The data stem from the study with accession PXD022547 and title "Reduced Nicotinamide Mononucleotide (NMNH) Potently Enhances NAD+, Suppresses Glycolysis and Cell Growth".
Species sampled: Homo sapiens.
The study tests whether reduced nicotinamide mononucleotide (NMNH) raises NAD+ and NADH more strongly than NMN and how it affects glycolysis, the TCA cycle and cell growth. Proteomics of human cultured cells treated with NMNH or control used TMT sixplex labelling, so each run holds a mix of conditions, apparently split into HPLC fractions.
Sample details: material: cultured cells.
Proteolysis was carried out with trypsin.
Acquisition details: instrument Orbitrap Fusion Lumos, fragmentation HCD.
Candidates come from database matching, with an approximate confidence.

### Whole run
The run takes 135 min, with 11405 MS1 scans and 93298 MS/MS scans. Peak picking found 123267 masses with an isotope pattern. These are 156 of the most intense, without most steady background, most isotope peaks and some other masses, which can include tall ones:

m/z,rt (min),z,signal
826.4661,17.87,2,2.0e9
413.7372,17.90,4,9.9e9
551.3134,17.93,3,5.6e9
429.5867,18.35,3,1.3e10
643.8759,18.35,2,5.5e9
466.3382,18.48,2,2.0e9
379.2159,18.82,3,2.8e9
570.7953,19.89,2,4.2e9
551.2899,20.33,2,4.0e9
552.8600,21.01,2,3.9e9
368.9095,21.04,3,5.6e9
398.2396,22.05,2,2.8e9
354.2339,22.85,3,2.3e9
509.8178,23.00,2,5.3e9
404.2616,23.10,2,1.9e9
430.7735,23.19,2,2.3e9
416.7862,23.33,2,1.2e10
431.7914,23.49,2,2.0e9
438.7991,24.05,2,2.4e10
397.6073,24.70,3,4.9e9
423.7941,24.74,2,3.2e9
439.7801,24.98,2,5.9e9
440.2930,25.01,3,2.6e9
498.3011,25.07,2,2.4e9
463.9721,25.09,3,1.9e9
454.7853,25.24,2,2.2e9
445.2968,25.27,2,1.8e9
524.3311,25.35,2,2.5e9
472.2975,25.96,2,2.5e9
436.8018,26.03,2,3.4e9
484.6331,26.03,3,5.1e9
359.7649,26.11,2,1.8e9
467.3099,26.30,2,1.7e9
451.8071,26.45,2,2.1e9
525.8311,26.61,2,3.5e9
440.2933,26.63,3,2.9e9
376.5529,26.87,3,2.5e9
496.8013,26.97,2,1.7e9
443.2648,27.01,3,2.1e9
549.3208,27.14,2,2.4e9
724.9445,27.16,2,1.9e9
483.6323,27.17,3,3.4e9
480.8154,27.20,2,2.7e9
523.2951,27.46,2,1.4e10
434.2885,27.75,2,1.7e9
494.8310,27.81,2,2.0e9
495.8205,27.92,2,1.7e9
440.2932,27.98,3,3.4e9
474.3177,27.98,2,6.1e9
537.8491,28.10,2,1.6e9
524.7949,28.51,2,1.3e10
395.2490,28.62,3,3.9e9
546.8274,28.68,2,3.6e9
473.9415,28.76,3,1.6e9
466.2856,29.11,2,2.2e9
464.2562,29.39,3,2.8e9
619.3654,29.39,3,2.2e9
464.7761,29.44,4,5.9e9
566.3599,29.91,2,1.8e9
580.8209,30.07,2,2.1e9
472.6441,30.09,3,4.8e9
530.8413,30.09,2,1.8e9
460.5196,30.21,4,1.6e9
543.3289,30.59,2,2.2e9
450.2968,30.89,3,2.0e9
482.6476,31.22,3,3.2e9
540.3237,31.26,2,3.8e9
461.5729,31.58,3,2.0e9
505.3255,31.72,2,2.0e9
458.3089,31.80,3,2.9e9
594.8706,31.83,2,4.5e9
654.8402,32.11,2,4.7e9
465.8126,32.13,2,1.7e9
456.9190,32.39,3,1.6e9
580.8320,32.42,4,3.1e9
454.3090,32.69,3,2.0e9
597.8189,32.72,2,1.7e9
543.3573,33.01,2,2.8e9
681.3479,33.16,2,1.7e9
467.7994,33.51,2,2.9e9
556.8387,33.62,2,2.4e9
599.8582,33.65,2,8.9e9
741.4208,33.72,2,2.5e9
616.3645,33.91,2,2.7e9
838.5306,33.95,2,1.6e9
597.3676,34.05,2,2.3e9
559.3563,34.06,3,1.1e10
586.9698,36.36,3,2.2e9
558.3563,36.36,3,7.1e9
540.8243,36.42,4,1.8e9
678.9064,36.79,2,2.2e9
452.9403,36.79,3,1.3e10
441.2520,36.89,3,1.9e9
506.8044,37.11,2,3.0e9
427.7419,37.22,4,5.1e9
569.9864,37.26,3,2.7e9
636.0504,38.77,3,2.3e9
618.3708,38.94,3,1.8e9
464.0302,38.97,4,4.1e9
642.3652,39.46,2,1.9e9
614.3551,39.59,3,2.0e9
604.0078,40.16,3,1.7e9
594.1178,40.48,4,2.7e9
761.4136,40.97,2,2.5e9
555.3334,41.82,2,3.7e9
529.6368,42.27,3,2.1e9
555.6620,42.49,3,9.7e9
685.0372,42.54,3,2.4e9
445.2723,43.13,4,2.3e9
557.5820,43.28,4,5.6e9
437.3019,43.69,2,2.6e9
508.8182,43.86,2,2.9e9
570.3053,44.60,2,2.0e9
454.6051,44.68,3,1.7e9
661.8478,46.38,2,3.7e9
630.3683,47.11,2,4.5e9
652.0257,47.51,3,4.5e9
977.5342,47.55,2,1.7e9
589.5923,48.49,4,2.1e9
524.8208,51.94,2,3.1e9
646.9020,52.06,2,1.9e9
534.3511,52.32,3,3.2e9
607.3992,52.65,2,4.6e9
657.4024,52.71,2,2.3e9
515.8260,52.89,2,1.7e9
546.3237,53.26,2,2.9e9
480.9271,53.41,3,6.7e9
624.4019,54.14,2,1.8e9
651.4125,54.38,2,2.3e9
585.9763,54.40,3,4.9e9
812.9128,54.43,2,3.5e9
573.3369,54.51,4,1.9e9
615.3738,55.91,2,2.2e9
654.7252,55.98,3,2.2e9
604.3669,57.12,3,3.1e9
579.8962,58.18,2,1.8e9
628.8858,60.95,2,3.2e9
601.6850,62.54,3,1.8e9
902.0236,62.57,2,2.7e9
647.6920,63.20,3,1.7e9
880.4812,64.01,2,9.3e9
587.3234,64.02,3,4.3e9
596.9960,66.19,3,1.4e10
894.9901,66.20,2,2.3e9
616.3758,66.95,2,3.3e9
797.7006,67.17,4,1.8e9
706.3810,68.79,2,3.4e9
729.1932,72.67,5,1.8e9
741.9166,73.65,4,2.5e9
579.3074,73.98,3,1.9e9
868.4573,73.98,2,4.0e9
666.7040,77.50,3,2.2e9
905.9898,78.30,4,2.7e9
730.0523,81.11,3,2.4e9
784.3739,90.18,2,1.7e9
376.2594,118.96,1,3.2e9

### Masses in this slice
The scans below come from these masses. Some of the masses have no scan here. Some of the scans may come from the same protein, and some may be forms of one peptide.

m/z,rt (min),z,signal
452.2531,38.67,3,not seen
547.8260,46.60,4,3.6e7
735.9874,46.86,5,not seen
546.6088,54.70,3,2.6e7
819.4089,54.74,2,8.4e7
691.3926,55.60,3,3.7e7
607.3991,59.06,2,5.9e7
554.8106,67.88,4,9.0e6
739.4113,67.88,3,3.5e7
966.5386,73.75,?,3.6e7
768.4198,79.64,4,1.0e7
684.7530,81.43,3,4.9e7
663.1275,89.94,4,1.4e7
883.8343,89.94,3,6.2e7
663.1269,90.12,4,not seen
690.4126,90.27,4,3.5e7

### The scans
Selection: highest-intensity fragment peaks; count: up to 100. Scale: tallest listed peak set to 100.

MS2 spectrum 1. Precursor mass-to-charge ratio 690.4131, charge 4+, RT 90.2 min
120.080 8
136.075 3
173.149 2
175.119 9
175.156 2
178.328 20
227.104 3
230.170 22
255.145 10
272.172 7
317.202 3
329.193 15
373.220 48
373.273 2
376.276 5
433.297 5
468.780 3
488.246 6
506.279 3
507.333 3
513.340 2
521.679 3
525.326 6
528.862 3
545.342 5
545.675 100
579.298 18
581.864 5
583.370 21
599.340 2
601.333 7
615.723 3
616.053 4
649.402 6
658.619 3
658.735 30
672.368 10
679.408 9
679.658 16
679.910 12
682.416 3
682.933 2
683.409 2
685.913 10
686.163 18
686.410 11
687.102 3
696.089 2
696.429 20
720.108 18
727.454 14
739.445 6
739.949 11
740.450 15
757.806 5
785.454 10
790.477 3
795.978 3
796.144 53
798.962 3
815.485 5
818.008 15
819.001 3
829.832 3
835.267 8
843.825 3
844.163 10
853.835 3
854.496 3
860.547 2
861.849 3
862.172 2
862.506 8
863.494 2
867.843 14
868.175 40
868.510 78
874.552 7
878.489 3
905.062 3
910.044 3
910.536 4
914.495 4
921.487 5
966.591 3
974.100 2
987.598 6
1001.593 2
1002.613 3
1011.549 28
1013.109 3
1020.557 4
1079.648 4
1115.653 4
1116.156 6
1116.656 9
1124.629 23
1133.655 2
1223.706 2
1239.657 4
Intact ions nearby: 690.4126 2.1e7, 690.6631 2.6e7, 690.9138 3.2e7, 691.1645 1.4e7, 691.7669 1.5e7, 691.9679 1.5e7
Ions assigned: 175.119 -> y1, 272.172 -> y2, 373.220 -> y3, 488.246 -> y4, 601.333 -> y5, 672.368 -> y6, 785.454 -> y7, 914.495 -> y8, 1011.549 -> y9, 506.279 -> y9(2+), 1124.629 -> y10, 1239.657 -> y11, 798.962 -> y12(2+), 727.454 -> y15(3+), 317.202 -> b1, 579.298 -> b3, 468.780 -> b4(2+), 525.326 -> b5(2+), 581.864 -> b6(2+), 507.333 -> b7(3+), 818.008 -> b8(2+), 545.675 -> b8(3+), 874.552 -> b9(2+), 583.370 -> b9(3+), 615.723 -> b10(3+), 987.598 -> b11(2+), 658.735 -> b11(3+), 696.429 -> b12(3+), 720.108 -> b13(3+), 757.806 -> b14(3+), 796.144 -> b15(3+), 829.832 -> b16(3+), 862.172 -> b17(3+), 255.145 -> y2-NH3, 685.913 -> prec-H2O(4+), 686.163 -> prec-NH3(4+), 227.104 -> int(PE), 120.080 -> imm. F, 230.170 -> tag ion, 616.053 -> b10(3+) isotope, 686.410 -> prec-NH3(4+) isotope
Call: [TMT6plex]-SFDK[TMT6plex]LLK[TMT6plex]DLPELALDTPR (very strong, 99%)
Source protein: Programmed cell death protein 4 (PDCD4, Q53EL6)

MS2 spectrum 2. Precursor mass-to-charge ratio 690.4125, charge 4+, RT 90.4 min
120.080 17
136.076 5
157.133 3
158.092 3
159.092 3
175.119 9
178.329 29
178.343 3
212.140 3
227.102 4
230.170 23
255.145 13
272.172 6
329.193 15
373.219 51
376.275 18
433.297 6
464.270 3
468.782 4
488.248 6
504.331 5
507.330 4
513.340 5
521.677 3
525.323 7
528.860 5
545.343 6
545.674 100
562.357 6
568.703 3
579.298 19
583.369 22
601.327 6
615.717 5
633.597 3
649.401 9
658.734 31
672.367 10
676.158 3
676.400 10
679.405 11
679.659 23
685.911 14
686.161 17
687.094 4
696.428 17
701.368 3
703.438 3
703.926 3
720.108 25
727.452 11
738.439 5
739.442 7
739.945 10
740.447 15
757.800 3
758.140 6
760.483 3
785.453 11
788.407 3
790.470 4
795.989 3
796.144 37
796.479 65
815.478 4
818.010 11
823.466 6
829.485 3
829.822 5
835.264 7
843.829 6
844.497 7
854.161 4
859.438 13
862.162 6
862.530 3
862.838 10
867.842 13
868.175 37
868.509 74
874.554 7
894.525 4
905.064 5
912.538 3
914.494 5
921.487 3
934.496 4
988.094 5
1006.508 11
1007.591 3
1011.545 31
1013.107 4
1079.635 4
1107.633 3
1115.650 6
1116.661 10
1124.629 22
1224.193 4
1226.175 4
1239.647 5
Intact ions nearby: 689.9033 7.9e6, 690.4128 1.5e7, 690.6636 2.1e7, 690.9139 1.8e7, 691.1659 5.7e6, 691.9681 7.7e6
Same precursor as scan 1 and at about the same time. Shared peaks include that scan's y5, y6, y7, y8, y9, y10, y11 and y15(3+).
Ions assigned: 175.119 -> y1, 272.172 -> y2, 373.219 -> y3, 488.248 -> y4, 601.327 -> y5, 672.367 -> y6, 785.453 -> y7, 914.494 -> y8, 1011.545 -> y9, 1124.629 -> y10, 1239.647 -> y11, 727.452 -> y15(3+), 464.270 -> b2, 579.298 -> b3, 468.782 -> b4(2+), 525.323 -> b5(2+), 507.330 -> b7(3+), 818.010 -> b8(2+), 545.674 -> b8(3+), 874.554 -> b9(2+), 583.369 -> b9(3+), 615.717 -> b10(3+), 658.734 -> b11(3+), 696.428 -> b12(3+), 720.108 -> b13(3+), 757.800 -> b14(3+), 796.144 -> b15(3+), 829.822 -> b16(3+), 158.092 -> y1-NH3, 255.145 -> y2-NH3, 685.911 -> prec-H2O(4+), 686.161 -> prec-NH3(4+), 227.102 -> int(PE), 120.080 -> imm. F, 230.170 -> tag ion, 758.140 -> b14(3+) isotope, 796.479 -> b15(3+) isotope
Call: [TMT6plex]-SFDK[TMT6plex]LLK[TMT6plex]DLPELALDTPR (very strong, 99%)
Source protein: Programmed cell death protein 4 (PDCD4, Q53EL6)
Another precursor seems to contribute: [TMT6plex]-LDENSAFLQFNWK[TMT6plex], charge 3, m/z 690.71; its peaks: 376.275 -> y1, 562.357 -> y2, 676.400 -> y3, 701.368 -> b4, 823.466 -> y4, 859.438 -> b6, 1006.508 -> b7

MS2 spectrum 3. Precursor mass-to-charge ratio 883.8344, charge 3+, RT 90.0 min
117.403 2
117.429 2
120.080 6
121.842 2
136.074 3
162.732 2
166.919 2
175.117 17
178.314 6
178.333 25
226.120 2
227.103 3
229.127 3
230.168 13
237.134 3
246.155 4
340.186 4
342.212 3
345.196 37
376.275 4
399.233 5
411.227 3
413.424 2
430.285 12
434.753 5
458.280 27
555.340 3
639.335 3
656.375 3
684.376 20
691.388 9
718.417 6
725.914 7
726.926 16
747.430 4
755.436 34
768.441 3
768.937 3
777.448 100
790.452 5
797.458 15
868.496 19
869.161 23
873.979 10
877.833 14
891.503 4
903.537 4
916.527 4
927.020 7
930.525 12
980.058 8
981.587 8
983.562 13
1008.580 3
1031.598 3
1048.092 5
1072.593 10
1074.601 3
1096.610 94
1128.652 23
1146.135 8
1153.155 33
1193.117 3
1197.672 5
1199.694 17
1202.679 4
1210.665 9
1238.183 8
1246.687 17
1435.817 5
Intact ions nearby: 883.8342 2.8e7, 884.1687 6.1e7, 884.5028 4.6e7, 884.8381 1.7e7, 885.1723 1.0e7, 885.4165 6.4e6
Ions assigned: 175.117 -> y1, 246.155 -> y2, 691.388 -> y6, 790.452 -> y7, 903.537 -> y8, 1031.598 -> y9, 1128.652 -> y10, 1199.694 -> y11, 726.926 -> y13(2+), 777.448 -> y14(2+), 891.503 -> y16(2+), 927.020 -> y17(2+), 983.562 -> y18(2+), 1048.092 -> y19(2+), 1153.155 -> y21(2+), 345.196 -> b1, 458.280 -> b2, 555.340 -> b3, 684.376 -> b4, 797.458 -> b5, 868.496 -> b6, 981.587 -> b7, 1096.610 -> b8, 1197.672 -> b9, 725.914 -> b11(2+), 873.979 -> b14(2+), 930.525 -> b15(2+), 980.058 -> b16(2+), 1008.580 -> b17(2+), 1072.593 -> b18(2+), 1146.135 -> b19(2+), 1202.679 -> b20(2+), 1238.183 -> b21(2+), 229.127 -> y2-NH3, 342.212 -> y3-NH3, 1435.817 -> y13-NH3, 718.417 -> y13-NH3(2+), 768.441 -> y14-H2O(2+), 768.937 -> y14-NH3(2+), 430.285 -> a2, 877.833 -> prec-H2O(3+), 226.120 -> int(PQ), 227.103 -> int(PE), 340.186 -> int(LPE), 639.335 -> int(PELALD), 120.080 -> imm. F, 230.168 -> tag ion
Call: [TMT6plex]-DLPELALDTPRAPQLVGQFIAR (very strong, 99%)
Source protein: Programmed cell death protein 4 (PDCD4, Q53EL6)

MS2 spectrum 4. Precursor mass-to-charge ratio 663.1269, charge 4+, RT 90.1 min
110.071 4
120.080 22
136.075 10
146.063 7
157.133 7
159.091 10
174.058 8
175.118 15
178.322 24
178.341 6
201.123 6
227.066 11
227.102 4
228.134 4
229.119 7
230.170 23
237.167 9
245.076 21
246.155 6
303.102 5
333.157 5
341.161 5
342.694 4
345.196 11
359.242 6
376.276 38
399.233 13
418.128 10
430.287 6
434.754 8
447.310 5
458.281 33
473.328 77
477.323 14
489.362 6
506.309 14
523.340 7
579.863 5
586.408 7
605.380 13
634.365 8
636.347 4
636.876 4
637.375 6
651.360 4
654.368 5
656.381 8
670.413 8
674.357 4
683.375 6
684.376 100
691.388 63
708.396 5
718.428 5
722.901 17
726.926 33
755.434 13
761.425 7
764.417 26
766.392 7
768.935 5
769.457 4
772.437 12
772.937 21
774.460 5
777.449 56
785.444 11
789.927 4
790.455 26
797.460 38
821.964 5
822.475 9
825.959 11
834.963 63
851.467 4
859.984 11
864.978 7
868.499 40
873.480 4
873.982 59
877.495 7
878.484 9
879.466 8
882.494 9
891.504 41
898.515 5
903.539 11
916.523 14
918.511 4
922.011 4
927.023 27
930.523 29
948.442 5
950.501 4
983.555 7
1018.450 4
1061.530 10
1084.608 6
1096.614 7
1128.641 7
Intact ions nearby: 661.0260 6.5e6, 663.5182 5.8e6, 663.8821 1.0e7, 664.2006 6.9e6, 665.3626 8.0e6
Same neutral mass as scan 3, in a different charge state and at about the same time. The peaks in common include scan 3's y7, y8, y10, y13(2+), y14(2+), y16(2+), y17(2+) and y18(2+).
Ions assigned: 175.118 -> y1, 246.155 -> y2, 359.242 -> y3, 506.309 -> y4, 634.365 -> y5, 691.388 -> y6, 790.455 -> y7, 903.539 -> y8, 1128.641 -> y10, 726.926 -> y13(2+), 777.449 -> y14(2+), 834.963 -> y15(2+), 891.504 -> y16(2+), 927.023 -> y17(2+), 983.555 -> y18(2+), 345.196 -> b1, 458.281 -> b2, 684.376 -> b4, 797.460 -> b5, 868.499 -> b6, 1096.614 -> b8, 761.425 -> b12(2+), 873.982 -> b14(2+), 930.523 -> b15(2+), 674.357 -> y6-NH3, 768.935 -> y14-NH3(2+), 825.959 -> y15-H2O(2+), 882.494 -> y16-H2O(2+), 918.511 -> y17-NH3(2+), 864.978 -> b14-H2O(2+), 922.011 -> b15-NH3(2+), 430.287 -> a2, 656.381 -> a4, 201.123 -> int(LD-CO), 227.102 -> int(PE), 229.119 -> int(LD), 333.157 -> int(GQF), 120.080 -> imm. F, 230.170 -> tag ion
Call: [TMT6plex]-DLPELALDTPRAPQLVGQFIAR (very strong, 99%)
Source protein: Programmed cell death protein 4 (PDCD4, Q53EL6)

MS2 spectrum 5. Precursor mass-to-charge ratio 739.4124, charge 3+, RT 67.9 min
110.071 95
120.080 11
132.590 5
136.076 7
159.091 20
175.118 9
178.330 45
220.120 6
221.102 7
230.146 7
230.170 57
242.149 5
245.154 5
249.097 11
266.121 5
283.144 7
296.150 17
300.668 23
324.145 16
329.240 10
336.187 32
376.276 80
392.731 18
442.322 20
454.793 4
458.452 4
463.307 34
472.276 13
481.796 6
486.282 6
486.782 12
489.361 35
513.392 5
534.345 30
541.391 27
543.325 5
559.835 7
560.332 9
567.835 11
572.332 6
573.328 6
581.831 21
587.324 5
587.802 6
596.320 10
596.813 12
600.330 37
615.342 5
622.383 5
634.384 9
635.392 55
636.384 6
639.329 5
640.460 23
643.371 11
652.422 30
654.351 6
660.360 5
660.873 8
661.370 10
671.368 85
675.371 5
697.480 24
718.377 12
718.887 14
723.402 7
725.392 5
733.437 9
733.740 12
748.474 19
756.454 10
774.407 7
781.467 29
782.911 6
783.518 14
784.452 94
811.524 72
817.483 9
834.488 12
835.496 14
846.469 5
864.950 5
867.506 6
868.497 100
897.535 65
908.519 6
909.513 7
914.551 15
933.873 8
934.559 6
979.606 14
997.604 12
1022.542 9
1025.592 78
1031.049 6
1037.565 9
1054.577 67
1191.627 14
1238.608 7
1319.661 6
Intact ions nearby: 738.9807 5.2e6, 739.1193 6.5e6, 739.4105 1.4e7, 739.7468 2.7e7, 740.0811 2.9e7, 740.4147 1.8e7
Ions assigned: 376.276 -> y1, 489.361 -> y2, 652.422 -> y3, 781.467 -> y4, 868.497 -> y5, 1054.577 -> y6, 1191.627 -> y7, 596.320 -> y7(2+), 472.276 -> b3, 600.330 -> b4, 671.368 -> b5, 784.452 -> b6, 897.535 -> b7, 1025.592 -> b8, 581.831 -> b9(2+), 718.377 -> b11(2+), 782.911 -> b12(2+), 635.392 -> y3-NH3, 587.802 -> y7-NH3(2+), 572.332 -> a4, 643.371 -> a5, 756.454 -> a6, 997.604 -> a8, 733.740 -> prec-NH3(3+), 242.149 -> int(LQ), 296.150 -> int(HW-CO), 324.145 -> int(HW), 110.071 -> imm. H, 136.076 -> imm. Y, 159.091 -> imm. W, 230.170 -> tag ion
Call: [TMT6plex]-GGQQALLQHWSEYIK[TMT6plex] (very strong, 99%)
Source protein: Cullin-4A (CUL4A, Q13619)

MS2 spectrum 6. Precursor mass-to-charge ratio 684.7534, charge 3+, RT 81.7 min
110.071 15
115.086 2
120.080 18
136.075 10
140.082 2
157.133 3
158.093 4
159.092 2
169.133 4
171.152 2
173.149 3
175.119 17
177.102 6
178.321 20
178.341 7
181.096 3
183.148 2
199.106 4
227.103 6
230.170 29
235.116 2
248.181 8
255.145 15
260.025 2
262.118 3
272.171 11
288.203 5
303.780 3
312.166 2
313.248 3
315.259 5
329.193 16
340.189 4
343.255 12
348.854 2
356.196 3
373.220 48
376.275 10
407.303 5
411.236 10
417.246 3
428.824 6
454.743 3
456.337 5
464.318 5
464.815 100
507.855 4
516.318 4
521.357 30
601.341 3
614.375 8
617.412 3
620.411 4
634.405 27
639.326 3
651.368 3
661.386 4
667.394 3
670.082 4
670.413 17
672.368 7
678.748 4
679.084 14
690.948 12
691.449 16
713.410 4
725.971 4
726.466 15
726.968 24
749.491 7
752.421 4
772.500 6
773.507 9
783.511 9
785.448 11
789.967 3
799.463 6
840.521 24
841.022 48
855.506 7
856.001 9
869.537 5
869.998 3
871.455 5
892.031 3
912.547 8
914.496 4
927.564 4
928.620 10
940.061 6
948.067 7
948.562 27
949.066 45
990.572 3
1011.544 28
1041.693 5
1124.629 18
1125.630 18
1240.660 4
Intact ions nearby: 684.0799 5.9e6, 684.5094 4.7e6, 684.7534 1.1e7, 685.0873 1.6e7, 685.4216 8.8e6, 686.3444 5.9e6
Compared with scan 2, the neutral mass is about 706.38 Da lighter. Shared peaks include that scan's y1, y2, y3, y6, y7, y8, y9 and y10. Moved by the same mass, divided by the ion's charge: that scan's b8(2+) to 464.815 (b4(2+) here), b9(2+) to 521.357 (b5(2+) here).
Ions assigned: 175.119 -> y1, 272.171 -> y2, 373.220 -> y3, 672.368 -> y6, 785.448 -> y7, 914.496 -> y8, 1011.544 -> y9, 1124.629 -> y10, 855.506 -> y13(2+), 343.255 -> b1, 456.337 -> b2, 407.303 -> b3(2+), 928.620 -> b4, 464.815 -> b4(2+), 521.357 -> b5(2+), 634.405 -> b7(2+), 690.948 -> b8(2+), 726.466 -> b9(2+), 840.521 -> b11(2+), 158.093 -> y1-NH3, 255.145 -> y2-NH3, 356.196 -> y3-NH3, 315.259 -> a1, 678.748 -> prec-H2O(3+), 679.084 -> prec-NH3(3+), 181.096 -> int(TP-H2O), 199.106 -> int(TP), 227.103 -> int(PE), 340.189 -> int(LPE), 230.170 -> tag ion, 691.449 -> b8(2+) isotope, 726.968 -> b9(2+) isotope, 841.022 -> b11(2+) isotope, 856.001 -> y13(2+) isotope, 1125.630 -> y10 isotope
Call: [TMT6plex]-LLK[TMT6plex]DLPELALDTPR (very strong, 99%)
Source protein: Programmed cell death protein 4 (PDCD4, Q53EL6)

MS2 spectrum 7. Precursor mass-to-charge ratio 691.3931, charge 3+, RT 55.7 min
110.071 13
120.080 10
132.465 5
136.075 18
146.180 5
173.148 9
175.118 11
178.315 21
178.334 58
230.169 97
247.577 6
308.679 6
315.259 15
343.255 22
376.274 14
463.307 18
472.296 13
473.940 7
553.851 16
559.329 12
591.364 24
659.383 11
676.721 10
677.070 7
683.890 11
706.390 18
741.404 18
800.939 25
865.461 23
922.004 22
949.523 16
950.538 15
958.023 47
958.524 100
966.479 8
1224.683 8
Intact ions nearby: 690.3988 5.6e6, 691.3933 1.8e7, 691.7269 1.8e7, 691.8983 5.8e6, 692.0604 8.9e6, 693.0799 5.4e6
Ions assigned: 376.274 -> y1, 463.307 -> y2, 591.364 -> y4, 553.851 -> y7(2+), 683.890 -> y9(2+), 800.939 -> y11(2+), 865.461 -> y12(2+), 343.255 -> b1, 472.296 -> b2, 559.329 -> b3, 706.390 -> b4, 966.479 -> b6, 741.404 -> b9(2+), 315.259 -> a1, 120.080 -> imm. F, 230.169 -> tag ion
Call: [TMT6plex]-LESFMETGK[TMT6plex]GASK[TMT6plex] (very strong, 99%)
Source protein: Interferon-inducible double-stranded RNA-dependent protein kinase activator A (PRKRA, O75569)

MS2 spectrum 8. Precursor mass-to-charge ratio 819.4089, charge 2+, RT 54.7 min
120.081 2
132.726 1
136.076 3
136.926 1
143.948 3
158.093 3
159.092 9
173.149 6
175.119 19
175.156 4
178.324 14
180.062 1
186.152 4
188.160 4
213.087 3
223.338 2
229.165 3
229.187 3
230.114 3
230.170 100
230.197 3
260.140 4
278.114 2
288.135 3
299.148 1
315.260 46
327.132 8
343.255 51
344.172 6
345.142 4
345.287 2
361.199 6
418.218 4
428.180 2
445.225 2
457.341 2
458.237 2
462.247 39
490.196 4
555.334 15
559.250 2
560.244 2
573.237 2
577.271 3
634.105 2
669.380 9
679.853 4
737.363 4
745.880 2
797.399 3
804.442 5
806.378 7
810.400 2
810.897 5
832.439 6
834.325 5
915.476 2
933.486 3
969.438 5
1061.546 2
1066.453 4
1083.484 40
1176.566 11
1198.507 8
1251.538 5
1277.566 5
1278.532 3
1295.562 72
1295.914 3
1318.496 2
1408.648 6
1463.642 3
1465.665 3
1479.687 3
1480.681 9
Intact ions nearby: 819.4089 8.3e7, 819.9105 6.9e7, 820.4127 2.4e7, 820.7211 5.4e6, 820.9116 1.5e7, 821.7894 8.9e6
Ions assigned: 175.119 -> y1, 361.199 -> y2, 462.247 -> y3, 577.271 -> y4, 806.378 -> y6, 969.438 -> y7, 1083.484 -> y8, 1198.507 -> y9, 1295.562 -> y10, 343.255 -> b1, 555.334 -> b3, 669.380 -> b4, 832.439 -> b5, 933.486 -> b6, 1061.546 -> b7, 1176.566 -> b8, 158.093 -> y1-NH3, 344.172 -> y2-NH3, 445.225 -> y3-NH3, 560.244 -> y4-NH3, 1066.453 -> y8-NH3, 1277.566 -> y10-H2O, 1278.532 -> y10-NH3, 915.476 -> b6-H2O, 315.260 -> a1, 804.442 -> a5, 810.400 -> prec-H2O(2+), 810.897 -> prec-NH3(2+), 213.087 -> int(PD), 230.114 -> int(TQ), 260.140 -> int(TW-CO), 278.114 -> int(NY), 288.135 -> int(TW), 327.132 -> int(PDN), 345.142 -> int(TQD), 490.196 -> int(PDNY), 136.076 -> imm. Y, 159.092 -> imm. W, 230.170 -> tag ion
Call: [TMT6plex]-LPDNYTQDTWR (very strong, 99%)
Source protein: Cullin-4A (CUL4A, Q13619)

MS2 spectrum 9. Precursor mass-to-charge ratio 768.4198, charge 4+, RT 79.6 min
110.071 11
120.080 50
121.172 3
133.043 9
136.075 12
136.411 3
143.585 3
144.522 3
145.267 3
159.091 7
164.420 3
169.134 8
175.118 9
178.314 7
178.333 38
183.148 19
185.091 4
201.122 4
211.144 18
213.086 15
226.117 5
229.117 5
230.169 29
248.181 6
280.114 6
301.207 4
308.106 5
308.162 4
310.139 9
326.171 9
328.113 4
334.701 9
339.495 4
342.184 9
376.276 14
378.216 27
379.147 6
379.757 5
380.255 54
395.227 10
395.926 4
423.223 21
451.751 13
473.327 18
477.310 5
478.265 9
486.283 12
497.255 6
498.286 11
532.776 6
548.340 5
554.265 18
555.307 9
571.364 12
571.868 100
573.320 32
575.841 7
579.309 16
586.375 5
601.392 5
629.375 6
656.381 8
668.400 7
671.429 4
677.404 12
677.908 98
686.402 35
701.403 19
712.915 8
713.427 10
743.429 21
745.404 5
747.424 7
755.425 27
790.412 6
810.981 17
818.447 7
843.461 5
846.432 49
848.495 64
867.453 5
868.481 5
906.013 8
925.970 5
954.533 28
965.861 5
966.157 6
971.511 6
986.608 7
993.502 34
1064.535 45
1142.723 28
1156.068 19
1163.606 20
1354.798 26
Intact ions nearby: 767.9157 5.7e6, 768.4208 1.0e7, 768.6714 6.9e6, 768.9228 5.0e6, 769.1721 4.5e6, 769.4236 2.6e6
Ions assigned: 376.276 -> y1, 473.327 -> y2, 601.392 -> y3, 1142.723 -> y6, 571.868 -> y6(2+), 629.375 -> y7(2+), 1354.798 -> y8, 677.908 -> y8(2+), 743.429 -> y9(2+), 848.495 -> y11(2+), 906.013 -> y12(2+), 954.533 -> y13(2+), 301.207 -> b1, 486.283 -> b3, 573.320 -> b4, 686.402 -> b5, 846.432 -> b6, 993.502 -> b7, 1064.535 -> b8, 1163.606 -> b9, 555.307 -> b4-H2O, 668.400 -> b5-H2O, 183.148 -> int(PL-CO), 185.091 -> int(PS), 201.122 -> int(SI), 211.144 -> int(PL), 213.086 -> int(PD), 226.117 -> int(QP), 308.106 -> int(C[Carbamidomethyl]F), 310.139 -> int(PDP), 326.171 -> int(DPL), 342.184 -> int(PLM), 423.223 -> int(PDPL), 554.265 -> int(PDPLM), 120.080 -> imm. F, 133.043 -> imm. C(cam), 230.169 -> tag ion
Call: [TMT6plex]-ANASIC[Carbamidomethyl]FAVPDPLMPDPSK[TMT6plex]QPK[TMT6plex] (very strong, 99%)
Source protein: Interferon-inducible double-stranded RNA-dependent protein kinase activator A (PRKRA, O75569)

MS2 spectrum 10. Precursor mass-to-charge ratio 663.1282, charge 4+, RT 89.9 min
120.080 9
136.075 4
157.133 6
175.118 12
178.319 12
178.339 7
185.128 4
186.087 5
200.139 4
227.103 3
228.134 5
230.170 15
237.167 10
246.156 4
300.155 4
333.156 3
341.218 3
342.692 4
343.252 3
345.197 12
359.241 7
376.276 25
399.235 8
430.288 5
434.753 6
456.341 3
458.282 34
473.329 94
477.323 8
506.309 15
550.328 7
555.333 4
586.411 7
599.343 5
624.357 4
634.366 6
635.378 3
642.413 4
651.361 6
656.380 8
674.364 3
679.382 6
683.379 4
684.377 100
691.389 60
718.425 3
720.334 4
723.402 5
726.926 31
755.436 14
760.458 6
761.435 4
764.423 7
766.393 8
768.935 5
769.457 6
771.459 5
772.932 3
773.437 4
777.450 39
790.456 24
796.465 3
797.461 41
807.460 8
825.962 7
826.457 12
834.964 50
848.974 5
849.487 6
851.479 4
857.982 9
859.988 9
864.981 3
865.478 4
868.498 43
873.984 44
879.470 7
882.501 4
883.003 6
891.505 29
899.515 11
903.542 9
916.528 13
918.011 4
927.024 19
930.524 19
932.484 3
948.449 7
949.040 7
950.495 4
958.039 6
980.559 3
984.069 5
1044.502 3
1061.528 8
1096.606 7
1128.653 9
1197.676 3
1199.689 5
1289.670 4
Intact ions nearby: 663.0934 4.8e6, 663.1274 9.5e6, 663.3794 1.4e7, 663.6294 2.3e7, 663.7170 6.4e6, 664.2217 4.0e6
Same neutral mass as scan 3, in a different charge state and at about the same time. Shared peaks include scan 3's y7, y8, y10, y11, y13(2+), y14(2+), y16(2+) and y17(2+).
Ions assigned: 175.118 -> y1, 246.156 -> y2, 359.241 -> y3, 506.309 -> y4, 634.366 -> y5, 691.389 -> y6, 790.456 -> y7, 903.542 -> y8, 1128.653 -> y10, 1199.689 -> y11, 726.926 -> y13(2+), 777.450 -> y14(2+), 834.964 -> y15(2+), 891.505 -> y16(2+), 927.024 -> y17(2+), 345.197 -> b1, 458.282 -> b2, 555.333 -> b3, 684.377 -> b4, 797.461 -> b5, 868.498 -> b6, 1096.606 -> b8, 873.984 -> b14(2+), 930.524 -> b15(2+), 674.364 -> y6-NH3, 773.437 -> y7-NH3, 768.935 -> y14-NH3(2+), 825.962 -> y15-H2O(2+), 826.457 -> y15-NH3(2+), 882.501 -> y16-H2O(2+), 918.011 -> y17-H2O(2+), 864.981 -> b14-H2O(2+), 865.478 -> b14-NH3(2+), 430.288 -> a2, 656.380 -> a4, 157.133 -> int(LA-CO), 185.128 -> int(LA), 186.087 -> int(GQ), 227.103 -> int(PE), 300.155 -> int(ALD), 333.156 -> int(GQF), 341.218 -> int(QLV), 120.080 -> imm. F, 230.170 -> tag ion, 883.003 -> y16-H2O(2+) isotope
Call: [TMT6plex]-DLPELALDTPRAPQLVGQFIAR (very strong, 99%)
Source protein: Programmed cell death protein 4 (PDCD4, Q53EL6)

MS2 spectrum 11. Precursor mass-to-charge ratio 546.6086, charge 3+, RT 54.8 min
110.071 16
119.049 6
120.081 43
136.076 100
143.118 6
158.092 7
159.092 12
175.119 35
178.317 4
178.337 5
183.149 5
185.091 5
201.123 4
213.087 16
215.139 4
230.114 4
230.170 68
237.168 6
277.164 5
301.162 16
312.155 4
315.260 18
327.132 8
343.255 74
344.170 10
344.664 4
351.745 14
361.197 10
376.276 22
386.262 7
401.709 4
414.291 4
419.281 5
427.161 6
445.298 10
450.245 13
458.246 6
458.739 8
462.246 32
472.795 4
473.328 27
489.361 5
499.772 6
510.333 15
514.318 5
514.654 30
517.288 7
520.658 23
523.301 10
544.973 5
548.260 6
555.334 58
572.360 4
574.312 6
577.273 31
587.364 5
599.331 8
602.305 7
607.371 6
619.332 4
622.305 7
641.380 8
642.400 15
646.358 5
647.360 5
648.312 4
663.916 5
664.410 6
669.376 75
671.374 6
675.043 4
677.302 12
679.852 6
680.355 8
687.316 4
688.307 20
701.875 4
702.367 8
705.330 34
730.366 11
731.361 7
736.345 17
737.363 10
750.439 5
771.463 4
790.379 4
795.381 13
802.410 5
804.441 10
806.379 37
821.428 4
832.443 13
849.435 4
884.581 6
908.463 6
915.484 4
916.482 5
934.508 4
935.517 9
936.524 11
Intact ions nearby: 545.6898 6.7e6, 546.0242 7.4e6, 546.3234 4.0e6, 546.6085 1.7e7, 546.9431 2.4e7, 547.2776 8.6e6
Same neutral mass as scan 8, in a different charge state and at about the same time. Recurring here: scan 8's b3, b4, b5, y1, y2, y3, y4 and y6.
Ions assigned: 175.119 -> y1, 361.197 -> y2, 462.246 -> y3, 577.273 -> y4, 705.330 -> y5, 806.379 -> y6, 343.255 -> b1, 555.334 -> b3, 669.376 -> b4, 832.443 -> b5, 158.092 -> y1-NH3, 344.170 -> y2-NH3, 687.316 -> y5-H2O, 688.307 -> y5-NH3, 915.484 -> b6-H2O, 315.260 -> a1, 641.380 -> a4, 804.441 -> a5, 185.091 -> int(PD-CO), 213.087 -> int(PD), 230.114 -> int(TQ), 327.132 -> int(PDN), 136.076 -> imm. Y, 159.092 -> imm. W, 230.170 -> tag ion, 916.482 -> b6-H2O isotope
Call: [TMT6plex]-LPDNYTQDTWR (very strong, 99%)
Source protein: Cullin-4A (CUL4A, Q13619)

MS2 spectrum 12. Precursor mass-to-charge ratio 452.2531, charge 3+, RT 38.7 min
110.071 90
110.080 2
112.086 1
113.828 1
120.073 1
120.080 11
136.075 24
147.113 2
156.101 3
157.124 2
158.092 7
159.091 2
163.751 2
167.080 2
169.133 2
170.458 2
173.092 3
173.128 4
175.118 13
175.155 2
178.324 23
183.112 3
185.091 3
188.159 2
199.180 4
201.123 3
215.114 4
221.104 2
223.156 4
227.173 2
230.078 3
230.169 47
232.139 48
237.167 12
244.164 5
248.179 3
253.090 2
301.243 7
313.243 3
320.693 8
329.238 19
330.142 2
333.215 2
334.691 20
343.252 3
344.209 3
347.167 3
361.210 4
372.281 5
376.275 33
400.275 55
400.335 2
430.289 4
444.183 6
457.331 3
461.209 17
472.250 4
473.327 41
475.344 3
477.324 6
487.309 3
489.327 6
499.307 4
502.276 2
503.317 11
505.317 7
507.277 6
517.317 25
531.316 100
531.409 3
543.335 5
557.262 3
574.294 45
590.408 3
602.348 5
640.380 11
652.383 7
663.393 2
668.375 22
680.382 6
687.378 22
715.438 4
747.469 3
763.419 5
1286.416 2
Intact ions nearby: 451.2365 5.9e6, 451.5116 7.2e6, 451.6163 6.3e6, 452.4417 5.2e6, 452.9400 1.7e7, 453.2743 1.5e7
Ions assigned: none made
Call: no peptide assigned

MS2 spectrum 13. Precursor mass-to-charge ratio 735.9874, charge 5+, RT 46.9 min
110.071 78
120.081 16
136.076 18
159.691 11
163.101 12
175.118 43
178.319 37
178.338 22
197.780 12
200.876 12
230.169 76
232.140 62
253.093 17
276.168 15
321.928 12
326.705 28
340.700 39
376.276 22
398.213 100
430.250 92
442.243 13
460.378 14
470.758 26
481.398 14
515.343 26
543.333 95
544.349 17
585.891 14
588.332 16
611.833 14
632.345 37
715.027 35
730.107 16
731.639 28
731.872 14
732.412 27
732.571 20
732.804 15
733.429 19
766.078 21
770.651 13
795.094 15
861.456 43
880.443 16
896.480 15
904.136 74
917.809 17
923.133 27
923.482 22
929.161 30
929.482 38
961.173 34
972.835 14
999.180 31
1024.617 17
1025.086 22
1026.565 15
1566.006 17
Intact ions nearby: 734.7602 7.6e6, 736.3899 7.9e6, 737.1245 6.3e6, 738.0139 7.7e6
Ions assigned: 175.118 -> y1, 276.168 -> y2, 632.345 -> y5, 861.456 -> y7, 880.443 -> y19(3+), 923.133 -> y20(3+), 999.180 -> y22(3+), 430.250 -> b2, 543.333 -> b3, 340.700 -> b4(2+), 398.213 -> b5(2+), 515.343 -> a3, 110.071 -> imm. H, 230.169 -> tag ion
Call: [TMT6plex]-AEIHDLQEEHIK[TMT6plex]ERQELEQTQNELTR at M+1 (strong, 85%)
Source protein: Kinesin-like protein KIF3B (KIF3B, O15066)

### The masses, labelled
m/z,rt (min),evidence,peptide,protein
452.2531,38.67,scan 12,unknown,-
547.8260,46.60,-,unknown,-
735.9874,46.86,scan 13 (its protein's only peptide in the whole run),[TMT6plex]-AEIHDLQEEHIK[TMT6plex]ERQELEQTQNELTR at M+1,KIF3B (rests on one peptide)
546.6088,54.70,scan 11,[TMT6plex]-LPDNYTQDTWR,CUL4A
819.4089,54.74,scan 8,[TMT6plex]-LPDNYTQDTWR,CUL4A
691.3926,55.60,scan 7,[TMT6plex]-LESFMETGK[TMT6plex]GASK[TMT6plex],PRKRA
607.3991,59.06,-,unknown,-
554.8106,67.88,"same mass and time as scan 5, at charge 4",[TMT6plex]-GGQQALLQHWSEYIK[TMT6plex],CUL4A
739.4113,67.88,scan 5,[TMT6plex]-GGQQALLQHWSEYIK[TMT6plex],CUL4A
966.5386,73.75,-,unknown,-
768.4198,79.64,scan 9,[TMT6plex]-ANASIC[Carbamidomethyl]FAVPDPLMPDPSK[TMT6plex]QPK[TMT6plex],PRKRA
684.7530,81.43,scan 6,[TMT6plex]-LLK[TMT6plex]DLPELALDTPR,PDCD4
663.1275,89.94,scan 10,[TMT6plex]-DLPELALDTPRAPQLVGQFIAR,PDCD4
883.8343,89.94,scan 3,[TMT6plex]-DLPELALDTPRAPQLVGQFIAR,PDCD4
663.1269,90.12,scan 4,[TMT6plex]-DLPELALDTPRAPQLVGQFIAR,PDCD4
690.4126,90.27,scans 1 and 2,[TMT6plex]-SFDK[TMT6plex]LLK[TMT6plex]DLPELALDTPR,PDCD4

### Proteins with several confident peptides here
- Scans 1, 2, 3, 4, 6 and 10: 3 peptides of Programmed cell death protein 4 (PDCD4, Q53EL6). These scans cover residues 239-267 of its 469 residues.
- Scans 5, 8 and 11: 2 peptides of Cullin-4A (CUL4A, Q13619). These scans cover residues 54-64 and 331-345 of its 759 residues.
- Scans 7 and 9: 2 peptides of Interferon-inducible double-stranded RNA-dependent protein kinase activator A (PRKRA, O75569). These scans cover residues 101-122 and 165-177 of its 313 residues.